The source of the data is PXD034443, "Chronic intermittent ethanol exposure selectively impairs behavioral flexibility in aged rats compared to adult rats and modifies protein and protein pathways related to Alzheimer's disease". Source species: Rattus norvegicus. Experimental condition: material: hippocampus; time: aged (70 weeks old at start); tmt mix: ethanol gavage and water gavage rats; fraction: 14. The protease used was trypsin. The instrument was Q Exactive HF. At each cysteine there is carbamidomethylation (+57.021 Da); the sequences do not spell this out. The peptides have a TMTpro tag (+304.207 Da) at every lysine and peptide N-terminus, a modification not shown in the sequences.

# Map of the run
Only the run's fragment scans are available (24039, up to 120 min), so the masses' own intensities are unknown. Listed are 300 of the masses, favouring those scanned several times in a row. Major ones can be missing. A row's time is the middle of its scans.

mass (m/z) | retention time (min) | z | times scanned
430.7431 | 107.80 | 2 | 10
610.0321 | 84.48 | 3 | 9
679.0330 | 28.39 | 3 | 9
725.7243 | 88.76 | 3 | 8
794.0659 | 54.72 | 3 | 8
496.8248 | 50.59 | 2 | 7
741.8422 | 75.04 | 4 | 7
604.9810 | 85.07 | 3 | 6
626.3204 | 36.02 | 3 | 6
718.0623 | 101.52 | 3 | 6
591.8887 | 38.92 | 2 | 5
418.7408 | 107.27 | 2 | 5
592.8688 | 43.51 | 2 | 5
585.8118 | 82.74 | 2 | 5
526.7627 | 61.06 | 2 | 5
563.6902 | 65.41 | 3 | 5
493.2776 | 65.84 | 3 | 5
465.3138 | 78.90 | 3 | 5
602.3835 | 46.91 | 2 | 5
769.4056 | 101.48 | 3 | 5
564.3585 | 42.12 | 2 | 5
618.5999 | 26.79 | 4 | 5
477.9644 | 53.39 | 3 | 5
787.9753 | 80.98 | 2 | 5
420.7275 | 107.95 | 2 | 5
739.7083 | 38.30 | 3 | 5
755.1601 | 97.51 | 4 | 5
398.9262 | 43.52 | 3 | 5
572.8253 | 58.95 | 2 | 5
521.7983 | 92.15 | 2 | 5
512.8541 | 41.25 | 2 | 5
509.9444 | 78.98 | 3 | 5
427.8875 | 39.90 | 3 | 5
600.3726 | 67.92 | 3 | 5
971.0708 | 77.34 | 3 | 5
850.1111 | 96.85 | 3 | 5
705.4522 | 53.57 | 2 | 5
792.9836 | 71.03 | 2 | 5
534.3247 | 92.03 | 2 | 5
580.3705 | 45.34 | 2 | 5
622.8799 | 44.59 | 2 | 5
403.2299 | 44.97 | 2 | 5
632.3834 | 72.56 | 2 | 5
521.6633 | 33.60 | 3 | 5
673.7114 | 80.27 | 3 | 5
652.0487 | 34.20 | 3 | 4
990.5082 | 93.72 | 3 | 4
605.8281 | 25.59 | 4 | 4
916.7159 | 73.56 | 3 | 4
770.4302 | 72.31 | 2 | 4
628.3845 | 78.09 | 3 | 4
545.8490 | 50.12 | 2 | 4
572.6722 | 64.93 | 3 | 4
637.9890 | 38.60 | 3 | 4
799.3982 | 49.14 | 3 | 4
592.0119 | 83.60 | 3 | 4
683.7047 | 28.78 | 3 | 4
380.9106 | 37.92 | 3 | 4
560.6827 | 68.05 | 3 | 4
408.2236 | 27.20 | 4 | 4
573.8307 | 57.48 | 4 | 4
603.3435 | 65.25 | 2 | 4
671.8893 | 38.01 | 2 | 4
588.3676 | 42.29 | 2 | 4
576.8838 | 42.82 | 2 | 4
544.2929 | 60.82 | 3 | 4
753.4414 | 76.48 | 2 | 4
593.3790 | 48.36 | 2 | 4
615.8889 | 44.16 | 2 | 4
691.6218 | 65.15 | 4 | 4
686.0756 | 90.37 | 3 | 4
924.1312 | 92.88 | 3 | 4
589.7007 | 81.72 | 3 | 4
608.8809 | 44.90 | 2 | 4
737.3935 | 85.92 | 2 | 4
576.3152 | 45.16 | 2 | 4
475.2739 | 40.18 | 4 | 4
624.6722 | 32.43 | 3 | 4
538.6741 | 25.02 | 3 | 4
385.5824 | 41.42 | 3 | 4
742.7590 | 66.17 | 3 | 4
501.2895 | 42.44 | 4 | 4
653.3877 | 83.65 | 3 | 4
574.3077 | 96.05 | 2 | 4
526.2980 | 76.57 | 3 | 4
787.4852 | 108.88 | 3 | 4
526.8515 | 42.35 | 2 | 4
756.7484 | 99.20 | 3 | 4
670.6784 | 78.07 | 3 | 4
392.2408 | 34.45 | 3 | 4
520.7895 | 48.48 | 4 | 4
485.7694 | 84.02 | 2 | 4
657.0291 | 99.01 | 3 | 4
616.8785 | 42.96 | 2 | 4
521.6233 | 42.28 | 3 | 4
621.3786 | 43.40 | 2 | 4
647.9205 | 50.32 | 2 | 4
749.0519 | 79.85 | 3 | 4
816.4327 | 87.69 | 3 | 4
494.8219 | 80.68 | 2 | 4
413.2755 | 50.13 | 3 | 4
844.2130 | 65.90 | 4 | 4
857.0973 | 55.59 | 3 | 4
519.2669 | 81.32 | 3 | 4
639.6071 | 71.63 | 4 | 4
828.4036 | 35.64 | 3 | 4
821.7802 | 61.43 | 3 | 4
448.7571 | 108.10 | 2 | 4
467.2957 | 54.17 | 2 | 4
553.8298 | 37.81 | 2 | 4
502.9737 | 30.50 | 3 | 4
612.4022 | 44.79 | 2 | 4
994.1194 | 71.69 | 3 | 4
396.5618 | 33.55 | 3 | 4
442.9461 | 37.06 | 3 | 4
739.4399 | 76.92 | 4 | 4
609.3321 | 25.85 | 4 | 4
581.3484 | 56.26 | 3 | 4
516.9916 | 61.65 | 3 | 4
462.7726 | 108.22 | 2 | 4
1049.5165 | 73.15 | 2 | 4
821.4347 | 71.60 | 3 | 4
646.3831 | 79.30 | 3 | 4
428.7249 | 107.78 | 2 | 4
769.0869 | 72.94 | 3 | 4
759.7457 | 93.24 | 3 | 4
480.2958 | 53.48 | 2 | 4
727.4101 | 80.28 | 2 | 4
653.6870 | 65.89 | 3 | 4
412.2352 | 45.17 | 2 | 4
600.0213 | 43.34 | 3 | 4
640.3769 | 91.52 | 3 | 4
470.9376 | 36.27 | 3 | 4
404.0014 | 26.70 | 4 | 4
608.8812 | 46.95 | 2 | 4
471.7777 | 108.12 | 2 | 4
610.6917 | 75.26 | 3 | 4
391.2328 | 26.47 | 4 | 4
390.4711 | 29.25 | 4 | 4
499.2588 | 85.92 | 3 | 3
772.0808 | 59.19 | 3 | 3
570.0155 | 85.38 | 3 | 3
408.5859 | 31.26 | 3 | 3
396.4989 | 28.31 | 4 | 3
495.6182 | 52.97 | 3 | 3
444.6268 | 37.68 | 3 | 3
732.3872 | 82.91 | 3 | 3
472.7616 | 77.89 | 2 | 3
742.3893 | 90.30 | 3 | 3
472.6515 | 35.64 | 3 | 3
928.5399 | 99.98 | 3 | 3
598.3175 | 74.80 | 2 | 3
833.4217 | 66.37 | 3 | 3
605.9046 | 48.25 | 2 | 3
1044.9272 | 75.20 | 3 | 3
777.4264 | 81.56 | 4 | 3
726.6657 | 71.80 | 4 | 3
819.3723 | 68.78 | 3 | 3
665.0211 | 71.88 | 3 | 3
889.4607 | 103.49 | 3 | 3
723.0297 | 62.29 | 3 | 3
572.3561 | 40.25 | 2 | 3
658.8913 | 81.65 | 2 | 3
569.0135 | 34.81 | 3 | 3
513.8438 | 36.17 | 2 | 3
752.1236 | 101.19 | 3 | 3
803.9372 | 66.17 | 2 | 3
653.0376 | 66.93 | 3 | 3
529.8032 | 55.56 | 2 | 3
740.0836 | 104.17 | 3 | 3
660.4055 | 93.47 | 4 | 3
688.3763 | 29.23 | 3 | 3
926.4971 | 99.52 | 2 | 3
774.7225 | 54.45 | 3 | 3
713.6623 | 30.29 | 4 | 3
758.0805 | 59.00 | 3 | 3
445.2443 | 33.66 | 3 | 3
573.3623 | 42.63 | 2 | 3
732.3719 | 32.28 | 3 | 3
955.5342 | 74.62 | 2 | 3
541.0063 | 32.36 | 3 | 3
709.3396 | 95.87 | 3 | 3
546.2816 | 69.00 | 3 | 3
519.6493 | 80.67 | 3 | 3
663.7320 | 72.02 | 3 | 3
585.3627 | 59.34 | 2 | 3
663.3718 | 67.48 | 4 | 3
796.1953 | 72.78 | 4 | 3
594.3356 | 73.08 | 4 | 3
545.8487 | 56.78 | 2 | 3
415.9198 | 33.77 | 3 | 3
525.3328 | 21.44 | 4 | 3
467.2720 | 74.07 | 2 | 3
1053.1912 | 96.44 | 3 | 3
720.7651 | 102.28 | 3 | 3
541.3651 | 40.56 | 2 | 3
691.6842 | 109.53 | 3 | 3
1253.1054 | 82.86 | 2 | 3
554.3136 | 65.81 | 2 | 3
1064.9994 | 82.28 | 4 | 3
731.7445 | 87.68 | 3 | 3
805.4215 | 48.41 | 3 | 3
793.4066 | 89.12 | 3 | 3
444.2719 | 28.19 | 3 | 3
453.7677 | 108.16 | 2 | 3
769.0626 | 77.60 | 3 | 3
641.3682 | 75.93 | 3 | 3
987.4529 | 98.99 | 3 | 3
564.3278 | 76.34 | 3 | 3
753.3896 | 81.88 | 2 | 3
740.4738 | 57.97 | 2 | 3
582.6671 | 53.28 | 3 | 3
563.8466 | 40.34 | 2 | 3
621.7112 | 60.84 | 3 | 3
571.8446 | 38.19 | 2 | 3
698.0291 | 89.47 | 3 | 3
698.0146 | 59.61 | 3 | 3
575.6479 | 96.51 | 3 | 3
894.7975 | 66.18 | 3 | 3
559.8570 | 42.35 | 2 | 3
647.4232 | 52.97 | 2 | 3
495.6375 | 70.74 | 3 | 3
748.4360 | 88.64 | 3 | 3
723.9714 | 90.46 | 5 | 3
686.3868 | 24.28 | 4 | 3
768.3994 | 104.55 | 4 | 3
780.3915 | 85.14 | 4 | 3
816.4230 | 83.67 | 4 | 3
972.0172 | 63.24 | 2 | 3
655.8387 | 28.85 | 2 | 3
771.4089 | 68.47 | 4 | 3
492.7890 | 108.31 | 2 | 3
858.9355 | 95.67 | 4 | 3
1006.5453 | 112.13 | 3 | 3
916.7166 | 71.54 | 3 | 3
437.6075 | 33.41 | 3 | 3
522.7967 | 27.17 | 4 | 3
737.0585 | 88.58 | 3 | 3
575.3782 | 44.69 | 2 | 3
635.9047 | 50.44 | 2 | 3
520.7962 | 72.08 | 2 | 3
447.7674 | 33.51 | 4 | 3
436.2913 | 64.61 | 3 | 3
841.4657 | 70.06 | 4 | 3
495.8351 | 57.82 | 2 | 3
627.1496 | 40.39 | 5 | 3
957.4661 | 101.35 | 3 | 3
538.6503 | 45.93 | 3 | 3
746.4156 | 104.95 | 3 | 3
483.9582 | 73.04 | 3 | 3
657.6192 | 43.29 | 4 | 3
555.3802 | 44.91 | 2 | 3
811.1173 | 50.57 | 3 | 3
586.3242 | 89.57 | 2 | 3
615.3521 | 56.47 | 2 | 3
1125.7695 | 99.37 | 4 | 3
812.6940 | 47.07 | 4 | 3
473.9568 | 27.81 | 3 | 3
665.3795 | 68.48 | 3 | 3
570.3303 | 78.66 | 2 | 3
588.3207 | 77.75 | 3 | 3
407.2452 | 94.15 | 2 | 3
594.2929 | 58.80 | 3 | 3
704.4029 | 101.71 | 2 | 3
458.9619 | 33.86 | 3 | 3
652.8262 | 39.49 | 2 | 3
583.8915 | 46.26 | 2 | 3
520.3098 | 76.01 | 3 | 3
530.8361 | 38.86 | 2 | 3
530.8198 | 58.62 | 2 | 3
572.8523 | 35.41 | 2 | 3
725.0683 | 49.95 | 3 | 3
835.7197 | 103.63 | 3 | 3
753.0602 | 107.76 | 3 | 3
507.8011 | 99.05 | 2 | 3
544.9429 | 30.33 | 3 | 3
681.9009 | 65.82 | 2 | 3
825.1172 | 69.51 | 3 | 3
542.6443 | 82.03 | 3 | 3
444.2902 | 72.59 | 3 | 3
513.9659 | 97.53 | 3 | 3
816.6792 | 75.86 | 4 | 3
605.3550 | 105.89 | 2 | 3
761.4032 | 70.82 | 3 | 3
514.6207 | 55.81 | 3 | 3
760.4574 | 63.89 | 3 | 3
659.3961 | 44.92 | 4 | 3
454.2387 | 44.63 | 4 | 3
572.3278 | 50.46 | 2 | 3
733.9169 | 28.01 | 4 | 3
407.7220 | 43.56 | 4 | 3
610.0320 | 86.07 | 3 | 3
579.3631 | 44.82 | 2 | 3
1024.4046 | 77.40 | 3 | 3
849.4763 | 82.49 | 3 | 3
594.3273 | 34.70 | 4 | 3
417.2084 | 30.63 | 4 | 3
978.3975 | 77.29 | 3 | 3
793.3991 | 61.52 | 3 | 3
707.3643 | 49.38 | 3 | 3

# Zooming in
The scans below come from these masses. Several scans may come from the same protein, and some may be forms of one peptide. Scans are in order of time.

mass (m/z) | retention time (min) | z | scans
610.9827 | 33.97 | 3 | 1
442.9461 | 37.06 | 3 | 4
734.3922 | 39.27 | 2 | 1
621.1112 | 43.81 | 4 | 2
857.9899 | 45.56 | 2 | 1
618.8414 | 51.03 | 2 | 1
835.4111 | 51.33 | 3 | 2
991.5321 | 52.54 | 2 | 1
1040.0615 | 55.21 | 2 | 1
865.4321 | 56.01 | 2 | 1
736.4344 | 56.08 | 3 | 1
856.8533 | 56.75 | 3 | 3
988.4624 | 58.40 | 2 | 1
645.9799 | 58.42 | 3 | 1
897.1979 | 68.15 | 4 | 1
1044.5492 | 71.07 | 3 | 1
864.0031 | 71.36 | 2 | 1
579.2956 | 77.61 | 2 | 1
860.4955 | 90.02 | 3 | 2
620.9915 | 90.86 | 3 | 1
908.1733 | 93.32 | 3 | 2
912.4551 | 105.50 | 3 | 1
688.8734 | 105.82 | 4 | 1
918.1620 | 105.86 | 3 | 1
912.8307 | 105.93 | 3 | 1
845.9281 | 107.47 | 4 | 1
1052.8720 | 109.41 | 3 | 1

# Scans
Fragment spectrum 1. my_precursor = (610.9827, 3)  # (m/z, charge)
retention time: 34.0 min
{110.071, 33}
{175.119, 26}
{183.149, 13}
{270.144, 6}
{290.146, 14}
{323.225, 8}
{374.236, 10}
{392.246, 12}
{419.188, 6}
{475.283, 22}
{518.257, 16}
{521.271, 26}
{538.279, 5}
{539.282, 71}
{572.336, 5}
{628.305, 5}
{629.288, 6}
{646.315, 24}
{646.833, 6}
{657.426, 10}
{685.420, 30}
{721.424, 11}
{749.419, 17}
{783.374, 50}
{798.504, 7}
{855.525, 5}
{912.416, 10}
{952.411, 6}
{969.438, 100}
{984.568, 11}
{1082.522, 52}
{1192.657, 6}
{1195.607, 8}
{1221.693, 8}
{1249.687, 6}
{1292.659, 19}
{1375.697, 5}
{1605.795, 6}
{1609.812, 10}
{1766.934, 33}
Peptide: SM(+15.99)PLIGEHQVEDR, probability 0.99
Protein: Synapsin-2 (Syn2, Q63537)
Peak identities:
175.119 y1 +R
290.146 y2 +D
419.188 y3 +E
518.257 y4 +V
646.315 y5 +Q
783.374 y6 +H
912.416 y7 +E
969.438 y8 +G
1082.522 y9 +I
1195.607 y10 +L
1292.659 y11 +P
646.833 y11^2+
392.246 b1 +S
539.282 b2 +M(+15.99)
749.419 b4 +PL
628.305 y5-18
629.288 y5-17
952.411 y8-17
1375.697 y12-64
475.283 b2-64
521.271 b2-18
572.336 b3-64
685.420 b4-64
798.504 b5-64
855.525 b6-64
984.568 b7-64
1249.687 b9-64
721.424 a4
110.071 immonium H

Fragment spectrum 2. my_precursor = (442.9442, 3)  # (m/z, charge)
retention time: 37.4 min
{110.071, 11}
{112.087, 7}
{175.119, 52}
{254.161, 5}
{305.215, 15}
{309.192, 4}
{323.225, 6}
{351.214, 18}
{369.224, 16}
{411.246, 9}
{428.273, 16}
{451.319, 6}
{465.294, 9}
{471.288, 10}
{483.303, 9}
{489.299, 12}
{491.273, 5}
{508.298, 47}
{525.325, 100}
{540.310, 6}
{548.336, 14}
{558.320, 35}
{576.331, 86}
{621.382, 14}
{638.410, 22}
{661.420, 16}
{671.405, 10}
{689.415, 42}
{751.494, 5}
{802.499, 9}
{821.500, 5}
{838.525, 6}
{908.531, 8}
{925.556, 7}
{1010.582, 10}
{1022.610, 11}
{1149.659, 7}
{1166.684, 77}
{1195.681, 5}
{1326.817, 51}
Peptide: PSSILPPRR, probability 0.99
Protein: Microtubule-associated protein 2 (Map2, P15146)
Peak identities:
175.119 y1 +R
428.273 y3 +PR
525.325 y4 +P
638.410 y5 +L
751.494 y6 +I
838.525 y7 +S
925.556 y8 +S
309.192 y8^3+
489.299 b2 +PS
576.331 b3 +S
689.415 b4 +I
802.499 b5 +L
411.246 y3-17
508.298 y4-17
621.382 y5-17
821.500 y7-17
908.531 y8-17
471.288 b2-18
558.320 b3-18
671.405 b4-18
548.336 a3
661.420 a4
1326.817 p
254.161 internal PR
351.214 internal PPR
112.087 immonium R-17
305.215 intact tag

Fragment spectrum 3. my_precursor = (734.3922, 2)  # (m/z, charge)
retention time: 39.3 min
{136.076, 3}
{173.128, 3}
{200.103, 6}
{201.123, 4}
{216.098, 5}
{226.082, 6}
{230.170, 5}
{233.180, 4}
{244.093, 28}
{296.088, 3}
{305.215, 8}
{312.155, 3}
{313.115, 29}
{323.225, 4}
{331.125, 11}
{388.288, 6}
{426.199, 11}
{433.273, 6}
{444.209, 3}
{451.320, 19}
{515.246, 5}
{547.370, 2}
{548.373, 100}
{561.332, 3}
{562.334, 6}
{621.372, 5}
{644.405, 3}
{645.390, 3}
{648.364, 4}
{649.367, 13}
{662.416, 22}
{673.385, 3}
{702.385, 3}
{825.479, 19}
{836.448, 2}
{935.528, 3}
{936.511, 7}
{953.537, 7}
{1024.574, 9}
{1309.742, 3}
Peptide: no peptide assigned

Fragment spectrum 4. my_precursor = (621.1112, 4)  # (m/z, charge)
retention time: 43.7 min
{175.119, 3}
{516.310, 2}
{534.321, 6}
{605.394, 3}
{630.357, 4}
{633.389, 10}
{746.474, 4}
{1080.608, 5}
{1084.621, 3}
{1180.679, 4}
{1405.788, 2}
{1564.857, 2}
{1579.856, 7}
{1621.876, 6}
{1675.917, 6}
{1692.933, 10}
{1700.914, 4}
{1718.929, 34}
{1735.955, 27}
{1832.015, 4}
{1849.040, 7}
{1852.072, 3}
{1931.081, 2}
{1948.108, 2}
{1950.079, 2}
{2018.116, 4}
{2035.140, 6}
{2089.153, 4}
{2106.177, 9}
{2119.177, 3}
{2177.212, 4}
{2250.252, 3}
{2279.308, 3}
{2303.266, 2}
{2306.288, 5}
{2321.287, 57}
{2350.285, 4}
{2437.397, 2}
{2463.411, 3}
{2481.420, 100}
Peptide: AASVIPGSASRPTPVRPSLSAR, probability 0.90
Protein: Calcium/calmodulin-dependent protein kinase kinase 1 (Camkk1, P97756)
Peak identities:
175.119 y1 +R
630.357 y6
1180.679 y11
1735.955 y17
1849.040 y18 +I
1948.108 y19 +V
2035.140 y20 +S
2106.177 y21 +A
534.321 b3 +AAS
633.389 b4 +V
746.474 b5 +I
1852.072 b16
1564.857 y15-17
1621.876 y16-17
1718.929 y17-17
1832.015 y18-17
2089.153 y21-17
516.310 b3-18
605.394 a4
2481.420 p

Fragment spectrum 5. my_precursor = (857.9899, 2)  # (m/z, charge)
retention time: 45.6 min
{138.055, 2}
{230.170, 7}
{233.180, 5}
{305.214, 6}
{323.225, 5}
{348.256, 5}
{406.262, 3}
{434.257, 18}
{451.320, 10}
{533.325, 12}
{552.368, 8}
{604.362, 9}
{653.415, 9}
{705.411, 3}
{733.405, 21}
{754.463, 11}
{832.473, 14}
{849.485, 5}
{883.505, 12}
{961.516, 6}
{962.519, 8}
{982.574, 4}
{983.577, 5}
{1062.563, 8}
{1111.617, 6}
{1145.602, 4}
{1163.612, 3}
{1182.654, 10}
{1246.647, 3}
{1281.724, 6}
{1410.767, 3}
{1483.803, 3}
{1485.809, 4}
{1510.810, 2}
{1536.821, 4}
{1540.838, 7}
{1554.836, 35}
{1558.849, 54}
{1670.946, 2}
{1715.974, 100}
Peptide: EVAEVETTTK, probability 0.99
Protein: Microtubule-associated protein 2 (Map2, P15146)
Peak identities:
451.320 y1 +K
552.368 y2 +T
653.415 y3 +T
754.463 y4 +T
883.505 y5 +E
982.574 y6 +V
1111.617 y7 +E
1182.654 y8 +A
1281.724 y9 +V
434.257 b1 +E
533.325 b2 +V
604.362 b3 +A
733.405 b4 +E
832.473 b5 +V
961.516 b6 +E
1062.563 b7 +T
1163.612 b8 +T
1145.602 b8-18
1246.647 b9-18
406.262 a1
705.411 a4
305.214 intact tag

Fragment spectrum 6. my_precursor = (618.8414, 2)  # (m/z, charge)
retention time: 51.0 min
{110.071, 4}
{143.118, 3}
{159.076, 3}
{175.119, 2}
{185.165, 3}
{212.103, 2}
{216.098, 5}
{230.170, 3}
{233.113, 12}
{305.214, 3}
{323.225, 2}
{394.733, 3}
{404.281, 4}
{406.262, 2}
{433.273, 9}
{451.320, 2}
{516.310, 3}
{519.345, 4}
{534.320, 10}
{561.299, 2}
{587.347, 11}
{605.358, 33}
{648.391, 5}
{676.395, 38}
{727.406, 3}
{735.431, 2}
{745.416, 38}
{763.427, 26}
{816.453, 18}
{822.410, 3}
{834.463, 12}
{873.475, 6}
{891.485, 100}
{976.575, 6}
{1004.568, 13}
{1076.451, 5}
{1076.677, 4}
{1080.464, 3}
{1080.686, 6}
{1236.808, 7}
Peptide: QTAASAGLVD, probability 0.99
Protein: Synapsin-2 (Syn2, Q63537)
Peak identities:
233.113 y2 +VD
433.273 b1 +Q
534.320 b2 +T
605.358 b3 +A
676.395 b4 +A
763.427 b5 +S
834.463 b6 +A
891.485 b7 +G
1004.568 b8 +L
516.310 b2-18
587.347 b3-18
745.416 b5-18
816.453 b6-18
873.475 b7-18
735.431 a5
976.575 a8
159.076 internal AS
216.098 internal SAG
305.214 intact tag

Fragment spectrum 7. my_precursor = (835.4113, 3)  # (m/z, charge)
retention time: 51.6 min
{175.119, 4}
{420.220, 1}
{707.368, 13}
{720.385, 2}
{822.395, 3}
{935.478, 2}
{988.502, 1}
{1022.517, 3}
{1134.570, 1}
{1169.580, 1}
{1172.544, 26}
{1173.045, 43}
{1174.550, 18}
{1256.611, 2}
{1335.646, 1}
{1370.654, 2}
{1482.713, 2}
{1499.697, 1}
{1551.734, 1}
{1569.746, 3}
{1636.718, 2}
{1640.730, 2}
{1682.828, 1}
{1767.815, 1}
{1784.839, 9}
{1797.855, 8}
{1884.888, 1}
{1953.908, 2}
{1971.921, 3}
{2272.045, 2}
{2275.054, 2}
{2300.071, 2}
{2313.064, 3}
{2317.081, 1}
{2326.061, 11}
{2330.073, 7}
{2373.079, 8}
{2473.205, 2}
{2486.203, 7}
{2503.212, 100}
Peptide: GVSGDREENSFSLN(+0.98)SSISSAR, probability 0.99
Protein: Microtubule-associated protein 2 (Map2, P15146)
Peak identities:
175.119 y1 +R
420.220 y4 +SSA
707.368 y7 +SSI
822.395 y8 +N(+0.98)
935.478 y9 +L
1022.517 y10 +S
1169.580 y11 +F
1256.611 y12 +S
1370.654 y13 +N
1499.697 y14 +E
1784.839 y16 +RE
720.385 b5
1134.570 b8 +REE
1335.646 b10 +NS
1482.713 b11 +F
1569.746 b12 +S
1682.828 b13 +L
1797.855 b14 +N(+0.98)
1884.888 b15 +S
1971.921 b16 +S
1767.815 y16-17
988.502 b7-17
1551.734 b12-18
1953.908 b16-18
2313.064 b20-17

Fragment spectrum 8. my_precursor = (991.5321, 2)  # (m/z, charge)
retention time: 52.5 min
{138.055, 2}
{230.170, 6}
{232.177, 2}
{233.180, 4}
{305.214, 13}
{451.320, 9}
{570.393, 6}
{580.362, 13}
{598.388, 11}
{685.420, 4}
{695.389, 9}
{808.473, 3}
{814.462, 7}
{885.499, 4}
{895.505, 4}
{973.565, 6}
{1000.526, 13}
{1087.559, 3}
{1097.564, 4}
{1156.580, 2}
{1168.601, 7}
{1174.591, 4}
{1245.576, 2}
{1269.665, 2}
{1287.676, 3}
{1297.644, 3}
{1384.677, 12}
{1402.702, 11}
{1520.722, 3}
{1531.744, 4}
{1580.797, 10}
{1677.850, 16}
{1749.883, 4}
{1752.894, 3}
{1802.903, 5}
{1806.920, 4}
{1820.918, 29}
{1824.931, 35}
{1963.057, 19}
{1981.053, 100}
Peptide: PPVSEADSSIDEK, probability 0.99
Protein: Microtubule-associated protein 2 (Map2, P15146)
Peak identities:
451.320 y1 +K
580.362 y2 +E
695.389 y3 +D
808.473 y4 +I
895.505 y5 +S
1097.564 y7 +DS
1168.601 y8 +A
1297.644 y9 +E
1384.677 y10 +S
1580.797 y12 +PV
598.388 b3 +PPV
685.420 b4 +S
814.462 b5 +E
885.499 b6 +A
1000.526 b7 +D
1087.559 b8 +S
1174.591 b9 +S
1287.676 b10 +I
1402.702 b11 +D
1531.744 b12 +E
1156.580 b9-18
1269.665 b10-18
570.393 a3
305.214 intact tag

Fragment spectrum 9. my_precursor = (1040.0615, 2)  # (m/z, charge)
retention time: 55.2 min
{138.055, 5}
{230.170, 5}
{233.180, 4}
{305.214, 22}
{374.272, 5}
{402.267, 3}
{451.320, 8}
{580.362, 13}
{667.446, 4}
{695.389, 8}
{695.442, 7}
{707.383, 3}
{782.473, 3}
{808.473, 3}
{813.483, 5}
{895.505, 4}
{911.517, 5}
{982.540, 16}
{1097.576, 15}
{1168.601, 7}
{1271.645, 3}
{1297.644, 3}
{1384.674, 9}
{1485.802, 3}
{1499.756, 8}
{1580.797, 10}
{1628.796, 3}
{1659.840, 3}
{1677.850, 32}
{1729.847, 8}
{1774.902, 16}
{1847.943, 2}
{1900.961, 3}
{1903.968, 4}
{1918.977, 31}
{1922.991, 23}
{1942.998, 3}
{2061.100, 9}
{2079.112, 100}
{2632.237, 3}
Against scan 8, the neutral mass is about 97.06 Da heavier. Recurring here: that scan's y2, y3, y4, y5, y8, y9, y10 and y12. Moved by the same mass: scan 8's b3 to 695.442 (b4 here), b4 to 782.473 (b5 here), b5 to 911.517 (b6 here), b7 to 1097.576 (b8 here), b9 to 1271.645 (b10 here).
Peptide: PPPVSEADSSIDEK, probability 0.99
Protein: Microtubule-associated protein 2 (Map2, P15146)
Peak identities:
451.320 y1 +K
580.362 y2 +E
695.389 y3 +D
808.473 y4 +I
895.505 y5 +S
1168.601 y8 +ADS
1297.644 y9 +E
1384.674 y10 +S
1580.797 y12 +PV
1677.850 y13 +P
402.267 b1 +P
695.442 b4 +PPV
782.473 b5 +S
911.517 b6 +E
1097.576 b8 +AD
1271.645 b10 +SS
1499.756 b12 +ID
1628.796 b13 +E
1659.840 y13-18
374.272 a1
667.446 a4
2079.112 p
305.214 intact tag

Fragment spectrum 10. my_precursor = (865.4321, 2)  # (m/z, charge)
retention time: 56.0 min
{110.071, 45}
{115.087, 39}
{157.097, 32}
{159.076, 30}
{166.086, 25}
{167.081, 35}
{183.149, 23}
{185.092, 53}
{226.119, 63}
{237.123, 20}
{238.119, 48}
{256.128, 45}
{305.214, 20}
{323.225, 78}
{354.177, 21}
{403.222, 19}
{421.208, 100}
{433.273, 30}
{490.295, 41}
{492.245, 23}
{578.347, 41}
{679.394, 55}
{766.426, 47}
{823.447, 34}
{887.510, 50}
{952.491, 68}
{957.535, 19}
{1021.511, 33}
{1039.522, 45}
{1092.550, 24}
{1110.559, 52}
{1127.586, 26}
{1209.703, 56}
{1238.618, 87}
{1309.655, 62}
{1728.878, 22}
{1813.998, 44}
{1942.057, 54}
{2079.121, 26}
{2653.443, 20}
Peptide: TTATSGESAQAPSAF, probability 0.99
Protein: Microtubule-associated protein 2 (Map2, P15146)
Peak identities:
166.086 y1 +F
237.123 y2 +A
421.208 y4 +PS
492.245 y5 +A
578.347 b3 +TTA
679.394 b4 +T
766.426 b5 +S
823.447 b6 +G
952.491 b7 +E
1039.522 b8 +S
1110.559 b9 +A
1238.618 b10 +Q
1309.655 b11 +A
1021.511 b8-18
1092.550 b9-18
157.097 internal PS-28
159.076 internal SA
167.081 internal PS-18
185.092 internal PS
238.119 internal APS-18
256.128 internal APS
305.214 intact tag

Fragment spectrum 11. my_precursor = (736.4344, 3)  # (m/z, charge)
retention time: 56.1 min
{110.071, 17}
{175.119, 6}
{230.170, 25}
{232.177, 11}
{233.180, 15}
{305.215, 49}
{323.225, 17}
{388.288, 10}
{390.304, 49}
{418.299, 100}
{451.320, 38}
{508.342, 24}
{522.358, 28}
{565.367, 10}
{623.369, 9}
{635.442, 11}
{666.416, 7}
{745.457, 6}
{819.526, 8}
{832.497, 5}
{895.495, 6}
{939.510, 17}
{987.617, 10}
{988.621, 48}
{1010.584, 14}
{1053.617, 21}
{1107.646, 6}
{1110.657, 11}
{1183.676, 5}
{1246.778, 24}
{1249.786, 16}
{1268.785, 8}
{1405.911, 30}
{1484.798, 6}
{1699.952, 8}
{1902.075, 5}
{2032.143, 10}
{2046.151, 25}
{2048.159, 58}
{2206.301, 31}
Peptide: IFTTGDVNKDGK, probability 0.99
Protein: Mitochondrial adenyl nucleotide antiporter SLC25A24 (Slc25a24, B1WC67)
Peak identities:
451.320 y1 +K
508.342 y2 +G
623.369 y3 +D
1268.785 y6 +VNK
895.495 y11^2+
418.299 b1 +I
565.367 b2 +F
666.416 b3 +T
939.510 b6 +TGD
1699.952 b10
390.304 a1
305.215 intact tag

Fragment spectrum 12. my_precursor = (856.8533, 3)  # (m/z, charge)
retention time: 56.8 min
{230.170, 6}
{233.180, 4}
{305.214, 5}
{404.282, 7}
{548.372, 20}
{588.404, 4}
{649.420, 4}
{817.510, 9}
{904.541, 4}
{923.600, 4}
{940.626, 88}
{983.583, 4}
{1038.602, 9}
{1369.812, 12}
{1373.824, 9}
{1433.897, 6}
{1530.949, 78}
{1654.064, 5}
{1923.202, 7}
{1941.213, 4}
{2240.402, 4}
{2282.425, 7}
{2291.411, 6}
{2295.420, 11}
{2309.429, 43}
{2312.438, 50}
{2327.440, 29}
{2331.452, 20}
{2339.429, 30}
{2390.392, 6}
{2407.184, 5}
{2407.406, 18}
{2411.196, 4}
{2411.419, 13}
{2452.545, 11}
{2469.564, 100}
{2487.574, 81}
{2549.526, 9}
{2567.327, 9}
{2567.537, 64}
Peptide: VAIIRT(+79.97)PPKSPATPK, probability 0.90
Protein: Microtubule-associated protein 2 (Map2, P15146)
Peak identities:
548.372 y2 +PK
649.420 y3 +T
817.510 y5 +PA
904.541 y6 +S
1433.897 y8 +PK
1530.949 y9 +P
404.282 b1 +V
588.404 b3 +AI
1038.602 b6 +IRT(+79.97)
940.626 b6-98
1654.064 b10-98
1923.202 b13-98
305.214 intact tag

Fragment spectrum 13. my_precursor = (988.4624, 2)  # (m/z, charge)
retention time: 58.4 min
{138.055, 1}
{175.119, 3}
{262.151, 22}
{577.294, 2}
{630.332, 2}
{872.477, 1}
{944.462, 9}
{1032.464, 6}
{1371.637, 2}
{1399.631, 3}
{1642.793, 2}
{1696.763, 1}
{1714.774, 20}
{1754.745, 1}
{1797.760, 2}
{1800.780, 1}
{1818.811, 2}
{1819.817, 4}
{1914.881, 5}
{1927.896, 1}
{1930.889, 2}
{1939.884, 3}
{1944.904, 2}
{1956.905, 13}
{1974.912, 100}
Peptide: STGLGSDYYELSDSR with a sodium ion in place of a proton (+21.982 Da); the site is not settled, probability 0.40
Protein: Microtubule-associated protein 2 (Map2, P15146), if the peptide is right
Peak identities:
175.119 y1 +R
262.151 y2 +S
577.294 y5 +LSD
1032.464 y8 +YYE
944.462 b7
1399.631 b10 +YYE
1714.774 b13 +LSD
1696.763 b13-18
1371.637 a10

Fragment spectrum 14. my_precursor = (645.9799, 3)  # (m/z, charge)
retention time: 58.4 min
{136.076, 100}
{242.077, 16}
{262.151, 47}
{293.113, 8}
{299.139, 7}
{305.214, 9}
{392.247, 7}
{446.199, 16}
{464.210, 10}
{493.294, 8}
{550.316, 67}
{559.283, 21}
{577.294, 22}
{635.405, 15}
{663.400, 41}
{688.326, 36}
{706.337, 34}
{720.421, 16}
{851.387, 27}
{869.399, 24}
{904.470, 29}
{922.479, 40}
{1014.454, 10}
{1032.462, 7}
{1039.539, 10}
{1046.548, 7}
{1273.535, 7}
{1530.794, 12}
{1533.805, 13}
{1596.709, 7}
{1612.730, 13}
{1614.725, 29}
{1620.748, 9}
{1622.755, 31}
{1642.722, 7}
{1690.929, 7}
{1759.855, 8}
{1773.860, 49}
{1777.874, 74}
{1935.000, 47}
Peptide: none found

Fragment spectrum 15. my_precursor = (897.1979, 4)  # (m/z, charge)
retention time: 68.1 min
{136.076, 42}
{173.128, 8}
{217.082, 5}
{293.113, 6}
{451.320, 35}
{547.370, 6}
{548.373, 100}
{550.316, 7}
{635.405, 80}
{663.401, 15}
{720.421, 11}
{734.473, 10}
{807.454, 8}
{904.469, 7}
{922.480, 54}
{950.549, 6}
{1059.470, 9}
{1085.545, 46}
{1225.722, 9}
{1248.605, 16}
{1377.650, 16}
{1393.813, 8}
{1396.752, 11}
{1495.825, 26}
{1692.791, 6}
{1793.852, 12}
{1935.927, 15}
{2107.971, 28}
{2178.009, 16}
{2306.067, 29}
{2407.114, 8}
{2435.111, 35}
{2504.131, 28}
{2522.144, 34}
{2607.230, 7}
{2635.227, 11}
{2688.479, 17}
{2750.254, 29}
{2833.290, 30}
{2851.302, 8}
Peptide: STGLGSDYYELSDSRGN(+0.98)AQESLDTVSPK, probability 0.80; or STGLGSDYYELSDSRGNAQ(+0.98)ESLDTVSPK, probability 0.05
Protein: Microtubule-associated protein 2 (Map2, P15146)
Peak identities (top candidate):
451.320 y1 +K
548.373 y2 +P
635.405 y3 +S
734.473 y4 +V
950.549 y6 +DT
550.316 b3 +STG
663.401 b4 +L
720.421 b5 +G
807.454 b6 +S
922.480 b7 +D
1085.545 b8 +Y
1248.605 b9 +Y
1377.650 b10 +E
1692.791 b13 +LSD
1935.927 b15 +SR
2107.971 b17 +GN(+0.98)
904.469 b7-18
217.082 internal ES
293.113 internal YE
136.076 immonium Y

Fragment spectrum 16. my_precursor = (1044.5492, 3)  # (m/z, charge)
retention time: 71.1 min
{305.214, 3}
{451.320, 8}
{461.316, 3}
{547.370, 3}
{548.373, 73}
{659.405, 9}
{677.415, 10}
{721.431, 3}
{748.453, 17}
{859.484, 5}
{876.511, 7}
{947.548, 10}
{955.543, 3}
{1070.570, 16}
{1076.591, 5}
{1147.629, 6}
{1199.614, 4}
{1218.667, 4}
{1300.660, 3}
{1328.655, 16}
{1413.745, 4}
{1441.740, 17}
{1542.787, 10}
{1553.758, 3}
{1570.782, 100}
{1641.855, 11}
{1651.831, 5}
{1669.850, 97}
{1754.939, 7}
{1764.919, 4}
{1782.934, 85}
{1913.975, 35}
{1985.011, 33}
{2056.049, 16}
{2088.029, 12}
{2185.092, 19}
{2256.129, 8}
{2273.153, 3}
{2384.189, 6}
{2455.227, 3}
Peptide: RPYPHDEELEVLMAAEAQAEPK, probability 0.99
Protein: Microtubule-associated protein 2 (Map2, P15146)
Peak identities:
451.320 y1 +K
548.373 y2 +P
677.415 y3 +E
748.453 y4 +A
876.511 y5 +Q
947.548 y6 +A
1076.591 y7 +E
1147.629 y8 +A
1218.667 y9 +A
461.316 b1 +R
721.431 b3 +PY
955.543 b5 +PH
1070.570 b6 +D
1199.614 b7 +E
1328.655 b8 +E
1441.740 b9 +L
1570.782 b10 +E
1669.850 b11 +V
1782.934 b12 +L
1913.975 b13 +M
1985.011 b14 +A
2056.049 b15 +A
2185.092 b16 +E
2256.129 b17 +A
2384.189 b18 +Q
2455.227 b19 +A
659.405 y3-18
859.484 y5-17
1553.758 b10-17
1651.831 b11-18
1764.919 b12-18
1300.660 a8
1413.745 a9
1542.787 a10
1641.855 a11
1754.939 a12
305.214 intact tag

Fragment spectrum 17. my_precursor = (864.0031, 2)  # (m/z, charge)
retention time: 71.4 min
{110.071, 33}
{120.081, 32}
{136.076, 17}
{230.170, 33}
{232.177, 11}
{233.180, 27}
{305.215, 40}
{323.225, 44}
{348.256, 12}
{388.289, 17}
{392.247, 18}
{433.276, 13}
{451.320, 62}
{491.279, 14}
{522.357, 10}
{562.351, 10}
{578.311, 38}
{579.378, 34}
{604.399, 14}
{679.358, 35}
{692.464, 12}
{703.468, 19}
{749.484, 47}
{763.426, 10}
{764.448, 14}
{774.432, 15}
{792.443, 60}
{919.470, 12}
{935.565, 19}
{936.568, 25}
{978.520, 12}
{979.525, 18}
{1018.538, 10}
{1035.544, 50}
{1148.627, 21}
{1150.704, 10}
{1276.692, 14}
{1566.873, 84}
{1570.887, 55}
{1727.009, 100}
Peptide: SADTLWGIQK, probability 0.99
Protein: L-lactate dehydrogenase A chain (Ldha, P04642)
Peak identities:
451.320 y1 +K
579.378 y2 +Q
692.464 y3 +I
749.484 y4 +G
935.565 y5 +W
392.247 b1 +S
578.311 b3 +AD
679.358 b4 +T
792.443 b5 +L
978.520 b6 +W
1035.544 b7 +G
1148.627 b8 +I
1276.692 b9 +Q
562.351 y2-17
774.432 b5-18
764.448 a5
1727.009 p
305.215 intact tag

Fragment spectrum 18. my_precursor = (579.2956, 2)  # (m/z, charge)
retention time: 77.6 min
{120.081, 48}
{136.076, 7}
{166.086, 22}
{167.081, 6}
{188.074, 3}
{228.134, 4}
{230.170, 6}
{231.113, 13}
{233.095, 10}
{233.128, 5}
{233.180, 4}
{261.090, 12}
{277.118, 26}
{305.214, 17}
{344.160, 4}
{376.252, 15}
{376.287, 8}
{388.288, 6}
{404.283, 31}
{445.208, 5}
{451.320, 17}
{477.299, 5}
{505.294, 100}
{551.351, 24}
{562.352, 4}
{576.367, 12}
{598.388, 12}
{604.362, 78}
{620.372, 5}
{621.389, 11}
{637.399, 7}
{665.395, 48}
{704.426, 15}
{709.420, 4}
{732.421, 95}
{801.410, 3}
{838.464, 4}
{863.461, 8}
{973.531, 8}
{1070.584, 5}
Peptide: AEVQMEF, probability 0.99
Protein: Microtubule-associated protein 2 (Map2, P15146)
Peak identities:
166.086 y1 +F
376.252 b1 +A
505.294 b2 +E
604.362 b3 +V
732.421 b4 +Q
863.461 b5 +M
277.118 y2-18
477.299 a2
576.367 a3
704.426 a4
228.134 internal VQ
233.095 internal ME-28
261.090 internal ME
120.081 immonium F
305.214 intact tag

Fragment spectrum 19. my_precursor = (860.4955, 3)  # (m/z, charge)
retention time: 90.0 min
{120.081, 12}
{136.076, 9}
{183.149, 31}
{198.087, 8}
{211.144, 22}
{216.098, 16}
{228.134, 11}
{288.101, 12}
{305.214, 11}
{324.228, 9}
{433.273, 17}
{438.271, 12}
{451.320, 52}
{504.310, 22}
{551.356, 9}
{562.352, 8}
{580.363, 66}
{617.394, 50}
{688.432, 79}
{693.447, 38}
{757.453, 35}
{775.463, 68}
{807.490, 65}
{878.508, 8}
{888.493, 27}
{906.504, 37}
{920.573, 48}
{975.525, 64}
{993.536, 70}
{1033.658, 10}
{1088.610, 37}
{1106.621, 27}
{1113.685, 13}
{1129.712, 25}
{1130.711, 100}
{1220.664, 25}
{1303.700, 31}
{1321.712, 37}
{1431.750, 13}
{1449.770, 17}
Peptide: QALASMSLNTQPILNLEK, probability 0.99
Protein: MAP kinase-activating death domain protein (Madd, O08873)
Peak identities:
451.320 y1 +K
580.363 y2 +E
693.447 y3 +L
807.490 y4 +N
920.573 y5 +L
1033.658 y6 +I
1130.711 y7 +P
433.273 b1 +Q
504.310 b2 +A
617.394 b3 +L
688.432 b4 +A
775.463 b5 +S
906.504 b6 +M
993.536 b7 +S
1106.621 b8 +L
1220.664 b9 +N
1321.712 b10 +T
1449.770 b11 +Q
562.352 y2-18
1113.685 y7-17
757.453 b5-18
888.493 b6-18
975.525 b7-18
1088.610 b8-18
1303.700 b10-18
1431.750 b11-18
878.508 a6
183.149 internal PI-28
198.087 internal NT-18
211.144 internal PI
216.098 internal NT
228.134 internal LN
324.228 internal PIL
438.271 internal PILN
551.356 internal PILNL
305.214 intact tag

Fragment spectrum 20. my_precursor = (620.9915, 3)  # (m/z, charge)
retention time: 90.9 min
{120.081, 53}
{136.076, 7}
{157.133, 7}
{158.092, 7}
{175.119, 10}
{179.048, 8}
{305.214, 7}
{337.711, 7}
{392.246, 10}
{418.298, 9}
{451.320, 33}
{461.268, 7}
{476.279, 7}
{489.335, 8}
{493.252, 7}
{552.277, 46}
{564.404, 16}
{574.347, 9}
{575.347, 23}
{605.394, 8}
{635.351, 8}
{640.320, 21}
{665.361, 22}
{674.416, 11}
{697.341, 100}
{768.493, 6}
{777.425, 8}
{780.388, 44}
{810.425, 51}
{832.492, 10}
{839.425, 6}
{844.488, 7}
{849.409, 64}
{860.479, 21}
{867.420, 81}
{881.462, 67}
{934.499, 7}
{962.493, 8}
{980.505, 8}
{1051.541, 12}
Peptide: SCLDSIALGFNFGR, probability 0.99
Protein: Microtubule-associated protein 2 (Map2, P15146)
Peak identities:
175.119 y1 +R
493.252 y4 +NFG
640.320 y5 +F
697.341 y6 +G
810.425 y7 +L
881.462 y8 +A
392.246 b1 +S
552.277 b2 +C
665.361 b3 +L
780.388 b4 +D
867.420 b5 +S
980.505 b6 +I
1051.541 b7 +A
158.092 y1-17
849.409 b5-18
962.493 b6-18
839.425 a5
120.081 immonium F
305.214 intact tag

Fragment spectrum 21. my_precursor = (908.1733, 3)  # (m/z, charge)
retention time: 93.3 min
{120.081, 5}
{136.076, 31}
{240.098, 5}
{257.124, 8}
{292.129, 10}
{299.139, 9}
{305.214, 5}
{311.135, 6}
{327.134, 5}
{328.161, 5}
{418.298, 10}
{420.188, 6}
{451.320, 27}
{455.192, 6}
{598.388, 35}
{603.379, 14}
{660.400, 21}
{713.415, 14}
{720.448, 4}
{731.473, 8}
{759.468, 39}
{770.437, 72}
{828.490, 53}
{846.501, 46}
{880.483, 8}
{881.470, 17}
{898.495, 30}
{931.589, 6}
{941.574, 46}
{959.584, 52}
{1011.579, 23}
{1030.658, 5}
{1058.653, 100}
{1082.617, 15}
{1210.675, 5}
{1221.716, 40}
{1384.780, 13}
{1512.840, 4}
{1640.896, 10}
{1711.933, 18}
Peptide: LGQGVSLVYYQQALQGDFK, probability 0.99
Protein: Junctional adhesion molecule B (Jam2, Q3MHC0)
Peak identities:
451.320 y1 +K
598.388 y2 +F
713.415 y3 +D
770.437 y4 +G
898.495 y5 +Q
1011.579 y6 +L
1082.617 y7 +A
1210.675 y8 +Q
418.298 b1 +L
603.379 b3 +GQ
660.400 b4 +G
759.468 b5 +V
846.501 b6 +S
959.584 b7 +L
1058.653 b8 +V
1221.716 b9 +Y
1384.780 b10 +Y
1512.840 b11 +Q
1640.896 b12 +Q
1711.933 b13 +A
880.483 y5-18
881.470 y5-17
828.490 b6-18
941.574 b7-18
731.473 a5
931.589 a7
1030.658 a8
257.124 internal QQ
292.129 internal YQ
299.139 internal YY-28
327.134 internal YY
328.161 internal QQA
420.188 internal YQQ
455.192 internal YYQ
120.081 immonium F
136.076 immonium Y
305.214 intact tag

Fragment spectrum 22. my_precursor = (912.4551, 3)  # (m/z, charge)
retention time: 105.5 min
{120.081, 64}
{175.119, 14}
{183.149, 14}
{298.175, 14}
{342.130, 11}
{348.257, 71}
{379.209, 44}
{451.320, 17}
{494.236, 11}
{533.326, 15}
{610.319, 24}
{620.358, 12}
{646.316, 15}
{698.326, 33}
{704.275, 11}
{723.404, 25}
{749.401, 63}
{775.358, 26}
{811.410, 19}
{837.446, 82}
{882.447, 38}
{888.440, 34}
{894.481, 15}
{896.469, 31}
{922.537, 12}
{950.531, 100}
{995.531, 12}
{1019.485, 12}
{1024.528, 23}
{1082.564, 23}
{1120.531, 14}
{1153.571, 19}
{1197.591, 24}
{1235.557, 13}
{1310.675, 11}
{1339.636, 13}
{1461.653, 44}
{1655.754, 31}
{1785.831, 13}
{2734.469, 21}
Peptide: SMSINLPMSCLDSIALGFN(+0.98)FGR, probability 0.99
Protein: Microtubule-associated protein 2 (Map2, P15146)
Peak identities:
175.119 y1 +R
379.209 y3 +FG
494.236 y4 +N(+0.98)
698.326 y6 +GF
811.410 y7 +L
882.447 y8 +A
995.531 y9 +I
1082.564 y10 +S
1197.591 y11 +D
1310.675 y12 +L
1785.831 y16
610.319 b3 +SMS
723.404 b4 +I
837.446 b5 +N
950.531 b6 +L
922.537 a6
704.275 internal PMSCLD
120.081 immonium F

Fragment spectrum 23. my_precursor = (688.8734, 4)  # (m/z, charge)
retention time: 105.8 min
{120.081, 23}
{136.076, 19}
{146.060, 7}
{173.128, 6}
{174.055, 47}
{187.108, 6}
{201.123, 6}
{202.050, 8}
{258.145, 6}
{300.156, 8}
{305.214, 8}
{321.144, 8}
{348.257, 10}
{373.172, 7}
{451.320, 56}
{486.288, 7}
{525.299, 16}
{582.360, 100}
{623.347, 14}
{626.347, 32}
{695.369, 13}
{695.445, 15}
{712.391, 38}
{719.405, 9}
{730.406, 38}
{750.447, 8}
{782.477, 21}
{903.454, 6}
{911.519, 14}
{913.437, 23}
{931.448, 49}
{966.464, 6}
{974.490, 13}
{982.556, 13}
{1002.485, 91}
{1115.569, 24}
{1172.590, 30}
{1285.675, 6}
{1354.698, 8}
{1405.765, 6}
Peptide: GYTSW(+31.99)AIGLSVADLAESIMK, probability 0.90
Protein: L-lactate dehydrogenase A chain (Ldha, P04642)
Peak identities:
451.320 y1 +K
582.360 y2 +M
695.445 y3 +I
782.477 y4 +S
911.519 y5 +E
982.556 y6 +A
525.299 b2 +GY
626.347 b3 +T
931.448 b5 +SW(+31.99)
1002.485 b6 +A
1115.569 b7 +I
1172.590 b8 +G
1285.675 b9 +L
695.369 b4-18
913.437 b5-18
1354.698 b10-18
903.454 a5
974.490 a6
173.128 internal LS-28
187.108 internal SV
201.123 internal LS
258.145 internal GLS
300.156 internal ADL
373.172 internal SVAD
136.076 immonium Y
305.214 intact tag

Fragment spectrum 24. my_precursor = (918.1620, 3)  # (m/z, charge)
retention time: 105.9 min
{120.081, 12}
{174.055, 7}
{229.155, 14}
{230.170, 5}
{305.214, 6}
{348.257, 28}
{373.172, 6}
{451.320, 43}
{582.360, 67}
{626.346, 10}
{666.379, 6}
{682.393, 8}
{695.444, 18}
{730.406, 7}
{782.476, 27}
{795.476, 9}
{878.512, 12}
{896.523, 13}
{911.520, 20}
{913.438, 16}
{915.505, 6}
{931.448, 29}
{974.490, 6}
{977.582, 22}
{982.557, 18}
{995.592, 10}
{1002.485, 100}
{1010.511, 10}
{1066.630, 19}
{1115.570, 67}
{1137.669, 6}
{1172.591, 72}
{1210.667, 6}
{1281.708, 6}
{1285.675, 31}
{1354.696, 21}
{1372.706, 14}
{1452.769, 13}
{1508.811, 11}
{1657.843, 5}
Same neutral mass as scan 23, at another charge and at about the same time. The peaks in common include scan 23's b8, b9, y1, y2, y3, y4, y5 and y6.
Peptide: GYTSW(+31.99)AIGLSVADLAESIMK, probability 0.90
Protein: L-lactate dehydrogenase A chain (Ldha, P04642)
Peak identities:
451.320 y1 +K
582.360 y2 +M
695.444 y3 +I
782.476 y4 +S
911.520 y5 +E
982.557 y6 +A
1210.667 y8 +DL
1281.708 y9 +A
626.346 b3 +GYT
931.448 b5 +SW(+31.99)
1002.485 b6 +A
1115.570 b7 +I
1172.591 b8 +G
1285.675 b9 +L
1372.706 b10 +S
1657.843 b13 +VAD
913.438 b5-18
1354.696 b10-18
974.490 a6
373.172 internal SVAD
305.214 intact tag

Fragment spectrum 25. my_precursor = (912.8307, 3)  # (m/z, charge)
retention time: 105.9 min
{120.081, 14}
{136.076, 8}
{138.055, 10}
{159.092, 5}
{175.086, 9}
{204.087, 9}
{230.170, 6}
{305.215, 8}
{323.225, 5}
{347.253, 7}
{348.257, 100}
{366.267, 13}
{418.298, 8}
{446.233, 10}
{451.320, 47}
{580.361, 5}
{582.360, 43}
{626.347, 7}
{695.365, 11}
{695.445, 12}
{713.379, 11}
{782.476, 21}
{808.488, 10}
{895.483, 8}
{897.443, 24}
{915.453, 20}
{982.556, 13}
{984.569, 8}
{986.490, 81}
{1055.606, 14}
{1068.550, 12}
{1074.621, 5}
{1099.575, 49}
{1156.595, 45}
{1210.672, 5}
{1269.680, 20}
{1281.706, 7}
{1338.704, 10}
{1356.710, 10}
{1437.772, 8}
Against scan 24, this peptide measures about 15.99 Da lighter. The peaks in common include scan 24's b3, y1, y2, y3, y4, y6, y8 and y9. Shifted by that mass: that scan's b5 to 915.453, b6 to 986.490, b7 to 1099.575, b8 to 1156.595, b9 to 1269.680.
Peptide: GYTSW(+15.99)AIGLSVADLAESIMK, probability 0.90
Protein: L-lactate dehydrogenase A chain (Ldha, P04642)
Peak identities:
451.320 y1 +K
582.360 y2 +M
695.445 y3 +I
782.476 y4 +S
982.556 y6 +AE
1210.672 y8 +DL
1281.706 y9 +A
626.347 b3 +GYT
713.379 b4 +S
915.453 b5 +W(+15.99)
986.490 b6 +A
1099.575 b7 +I
1156.595 b8 +G
1269.680 b9 +L
1356.710 b10 +S
695.365 b4-18
897.443 b5-18
1338.704 b10-18
1437.772 b11-18
136.076 immonium Y
159.092 immonium W
305.215 intact tag

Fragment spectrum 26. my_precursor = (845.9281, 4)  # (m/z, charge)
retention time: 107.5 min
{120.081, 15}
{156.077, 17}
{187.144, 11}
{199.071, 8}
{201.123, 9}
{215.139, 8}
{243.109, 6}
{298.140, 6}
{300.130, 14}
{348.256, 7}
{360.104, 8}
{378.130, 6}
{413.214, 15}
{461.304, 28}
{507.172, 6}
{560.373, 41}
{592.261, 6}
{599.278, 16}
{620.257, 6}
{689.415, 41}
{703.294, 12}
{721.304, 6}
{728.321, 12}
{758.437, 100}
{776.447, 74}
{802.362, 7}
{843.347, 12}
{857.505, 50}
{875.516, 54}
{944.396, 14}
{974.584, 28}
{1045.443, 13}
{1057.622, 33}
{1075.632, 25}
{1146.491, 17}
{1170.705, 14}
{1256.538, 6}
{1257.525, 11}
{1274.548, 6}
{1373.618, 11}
Peptide: GVVESVVTIEDDFITVVQTTTDEGELGSH, probability 0.99
Protein: Microtubule-associated protein 2 (Map2, P15146)
Peak identities:
156.077 y1 +H
243.109 y2 +S
300.130 y3 +G
413.214 y4 +L
599.278 y6 +GE
728.321 y7 +E
843.347 y8 +D
944.396 y9 +T
1045.443 y10 +T
1146.491 y11 +T
1274.548 y12 +Q
1373.618 y13 +V
461.304 b2 +GV
560.373 b3 +V
689.415 b4 +E
776.447 b5 +S
875.516 b6 +V
974.584 b7 +V
1075.632 b8 +T
1256.538 y12-18
1257.525 y12-17
758.437 b5-18
857.505 b6-18
1057.622 b8-18
1170.705 b9-18
187.144 internal TI-28
201.123 internal VT
215.139 internal TI
360.104 internal EDD
378.130 internal DDF
507.172 internal EDDF
120.081 immonium F

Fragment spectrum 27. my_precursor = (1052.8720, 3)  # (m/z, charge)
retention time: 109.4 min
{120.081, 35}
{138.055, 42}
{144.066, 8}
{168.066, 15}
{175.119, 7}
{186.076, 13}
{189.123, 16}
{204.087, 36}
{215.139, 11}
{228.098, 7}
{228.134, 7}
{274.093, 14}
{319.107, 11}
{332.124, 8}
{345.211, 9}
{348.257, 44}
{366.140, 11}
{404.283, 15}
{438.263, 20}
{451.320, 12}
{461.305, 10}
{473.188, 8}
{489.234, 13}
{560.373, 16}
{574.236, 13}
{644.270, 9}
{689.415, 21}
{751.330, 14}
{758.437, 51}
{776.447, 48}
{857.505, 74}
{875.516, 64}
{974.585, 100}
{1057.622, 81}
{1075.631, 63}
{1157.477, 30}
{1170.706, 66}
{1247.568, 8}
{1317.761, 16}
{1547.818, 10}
Against scan 26, this peptide measures about 224.09 Da lighter. Shared peaks include scan 26's b2, b3, b4, b5, b6, b7 and b8. Shifted by that mass: scan 26's y4 to 189.123 (y2 here).
Peptide: GVVESVVTIEDDFITVVQTTTDEGELG, probability 0.90
Protein: Microtubule-associated protein 2 (Map2, P15146)
Peak identities:
189.123 y2 +LG
461.305 b2 +GV
560.373 b3 +V
689.415 b4 +E
776.447 b5 +S
875.516 b6 +V
974.585 b7 +V
1075.631 b8 +T
1317.761 b10 +IE
1547.818 b12 +DD
758.437 b5-18
857.505 b6-18
1057.622 b8-18
1170.706 b9-18
215.139 internal TI
228.134 internal VQ
473.188 internal IEDD
120.081 immonium F

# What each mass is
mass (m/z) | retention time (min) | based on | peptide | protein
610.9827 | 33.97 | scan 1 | SM(+15.99)PLIGEHQVEDR | Syn2
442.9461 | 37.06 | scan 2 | PSSILPPRR | Map2
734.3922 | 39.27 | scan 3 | no label | -
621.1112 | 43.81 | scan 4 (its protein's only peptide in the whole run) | AASVIPGSASRPTPVRPSLSAR | Camkk1 (rests on one peptide)
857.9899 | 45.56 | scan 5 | EVAEVETTTK | Map2
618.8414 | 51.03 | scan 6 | QTAASAGLVD | Syn2
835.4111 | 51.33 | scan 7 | GVSGDREENSFSLN(+0.98)SSISSAR | Map2
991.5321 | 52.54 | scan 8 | PPVSEADSSIDEK | Map2
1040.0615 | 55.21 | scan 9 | PPPVSEADSSIDEK | Map2
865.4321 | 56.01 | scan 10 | TTATSGESAQAPSAF | Map2
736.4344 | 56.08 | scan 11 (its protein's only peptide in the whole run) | IFTTGDVNKDGK | Slc25a24 (rests on one peptide)
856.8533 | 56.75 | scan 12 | VAIIRT(+79.97)PPKSPATPK | Map2
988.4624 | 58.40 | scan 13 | STGLGSDYYELSDSR with a sodium ion in place of a proton (+21.982 Da) (unlocalised) (only a guess) | Map2, if the peptide is right
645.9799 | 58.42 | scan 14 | no label | -
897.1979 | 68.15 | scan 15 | STGLGSDYYELSDSRGN(+0.98)AQESLDTVSPK (uncertain) | Map2
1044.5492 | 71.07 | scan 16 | RPYPHDEELEVLMAAEAQAEPK | Map2
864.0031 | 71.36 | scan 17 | SADTLWGIQK | Ldha
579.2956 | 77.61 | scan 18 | AEVQMEF | Map2
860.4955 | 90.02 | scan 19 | QALASMSLNTQPILNLEK | Madd
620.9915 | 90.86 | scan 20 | SCLDSIALGFNFGR | Map2
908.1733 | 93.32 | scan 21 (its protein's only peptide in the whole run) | LGQGVSLVYYQQALQGDFK | Jam2 (rests on one peptide)
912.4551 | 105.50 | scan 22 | SMSINLPMSCLDSIALGFN(+0.98)FGR | Map2
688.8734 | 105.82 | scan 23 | GYTSW(+31.99)AIGLSVADLAESIMK | Ldha
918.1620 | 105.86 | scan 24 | GYTSW(+31.99)AIGLSVADLAESIMK | Ldha
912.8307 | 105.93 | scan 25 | GYTSW(+15.99)AIGLSVADLAESIMK | Ldha
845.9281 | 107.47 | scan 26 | GVVESVVTIEDDFITVVQTTTDEGELGSH | Map2
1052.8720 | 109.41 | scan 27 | GVVESVVTIEDDFITVVQTTTDEGELG | Map2

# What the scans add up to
- Scans 1 and 6: 2 peptides of Synapsin-2 (Syn2, Q63537). These scans cover residues 94-103 and 392-404 of its 586 residues.
- Scans 2, 5, 7, 8, 9, 10, 12, 15, 16, 18, 20, 22, 26 and 27: 14 peptides of Microtubule-associated protein 2 (Map2, P15146). These scans cover residues 585-612, 702-723, 1027-1036, 1183-1203, 1286-1314, 1329-1350, 1513-1527, 1551-1580 and 1647-1661 of its 1861 residues. Scan 13 may belong here too.
- Scans 17, 23, 24 and 25: 2 peptides of L-lactate dehydrogenase A chain (Ldha, P04642). These scans cover residues 246-265 and 319-328 of its 332 residues.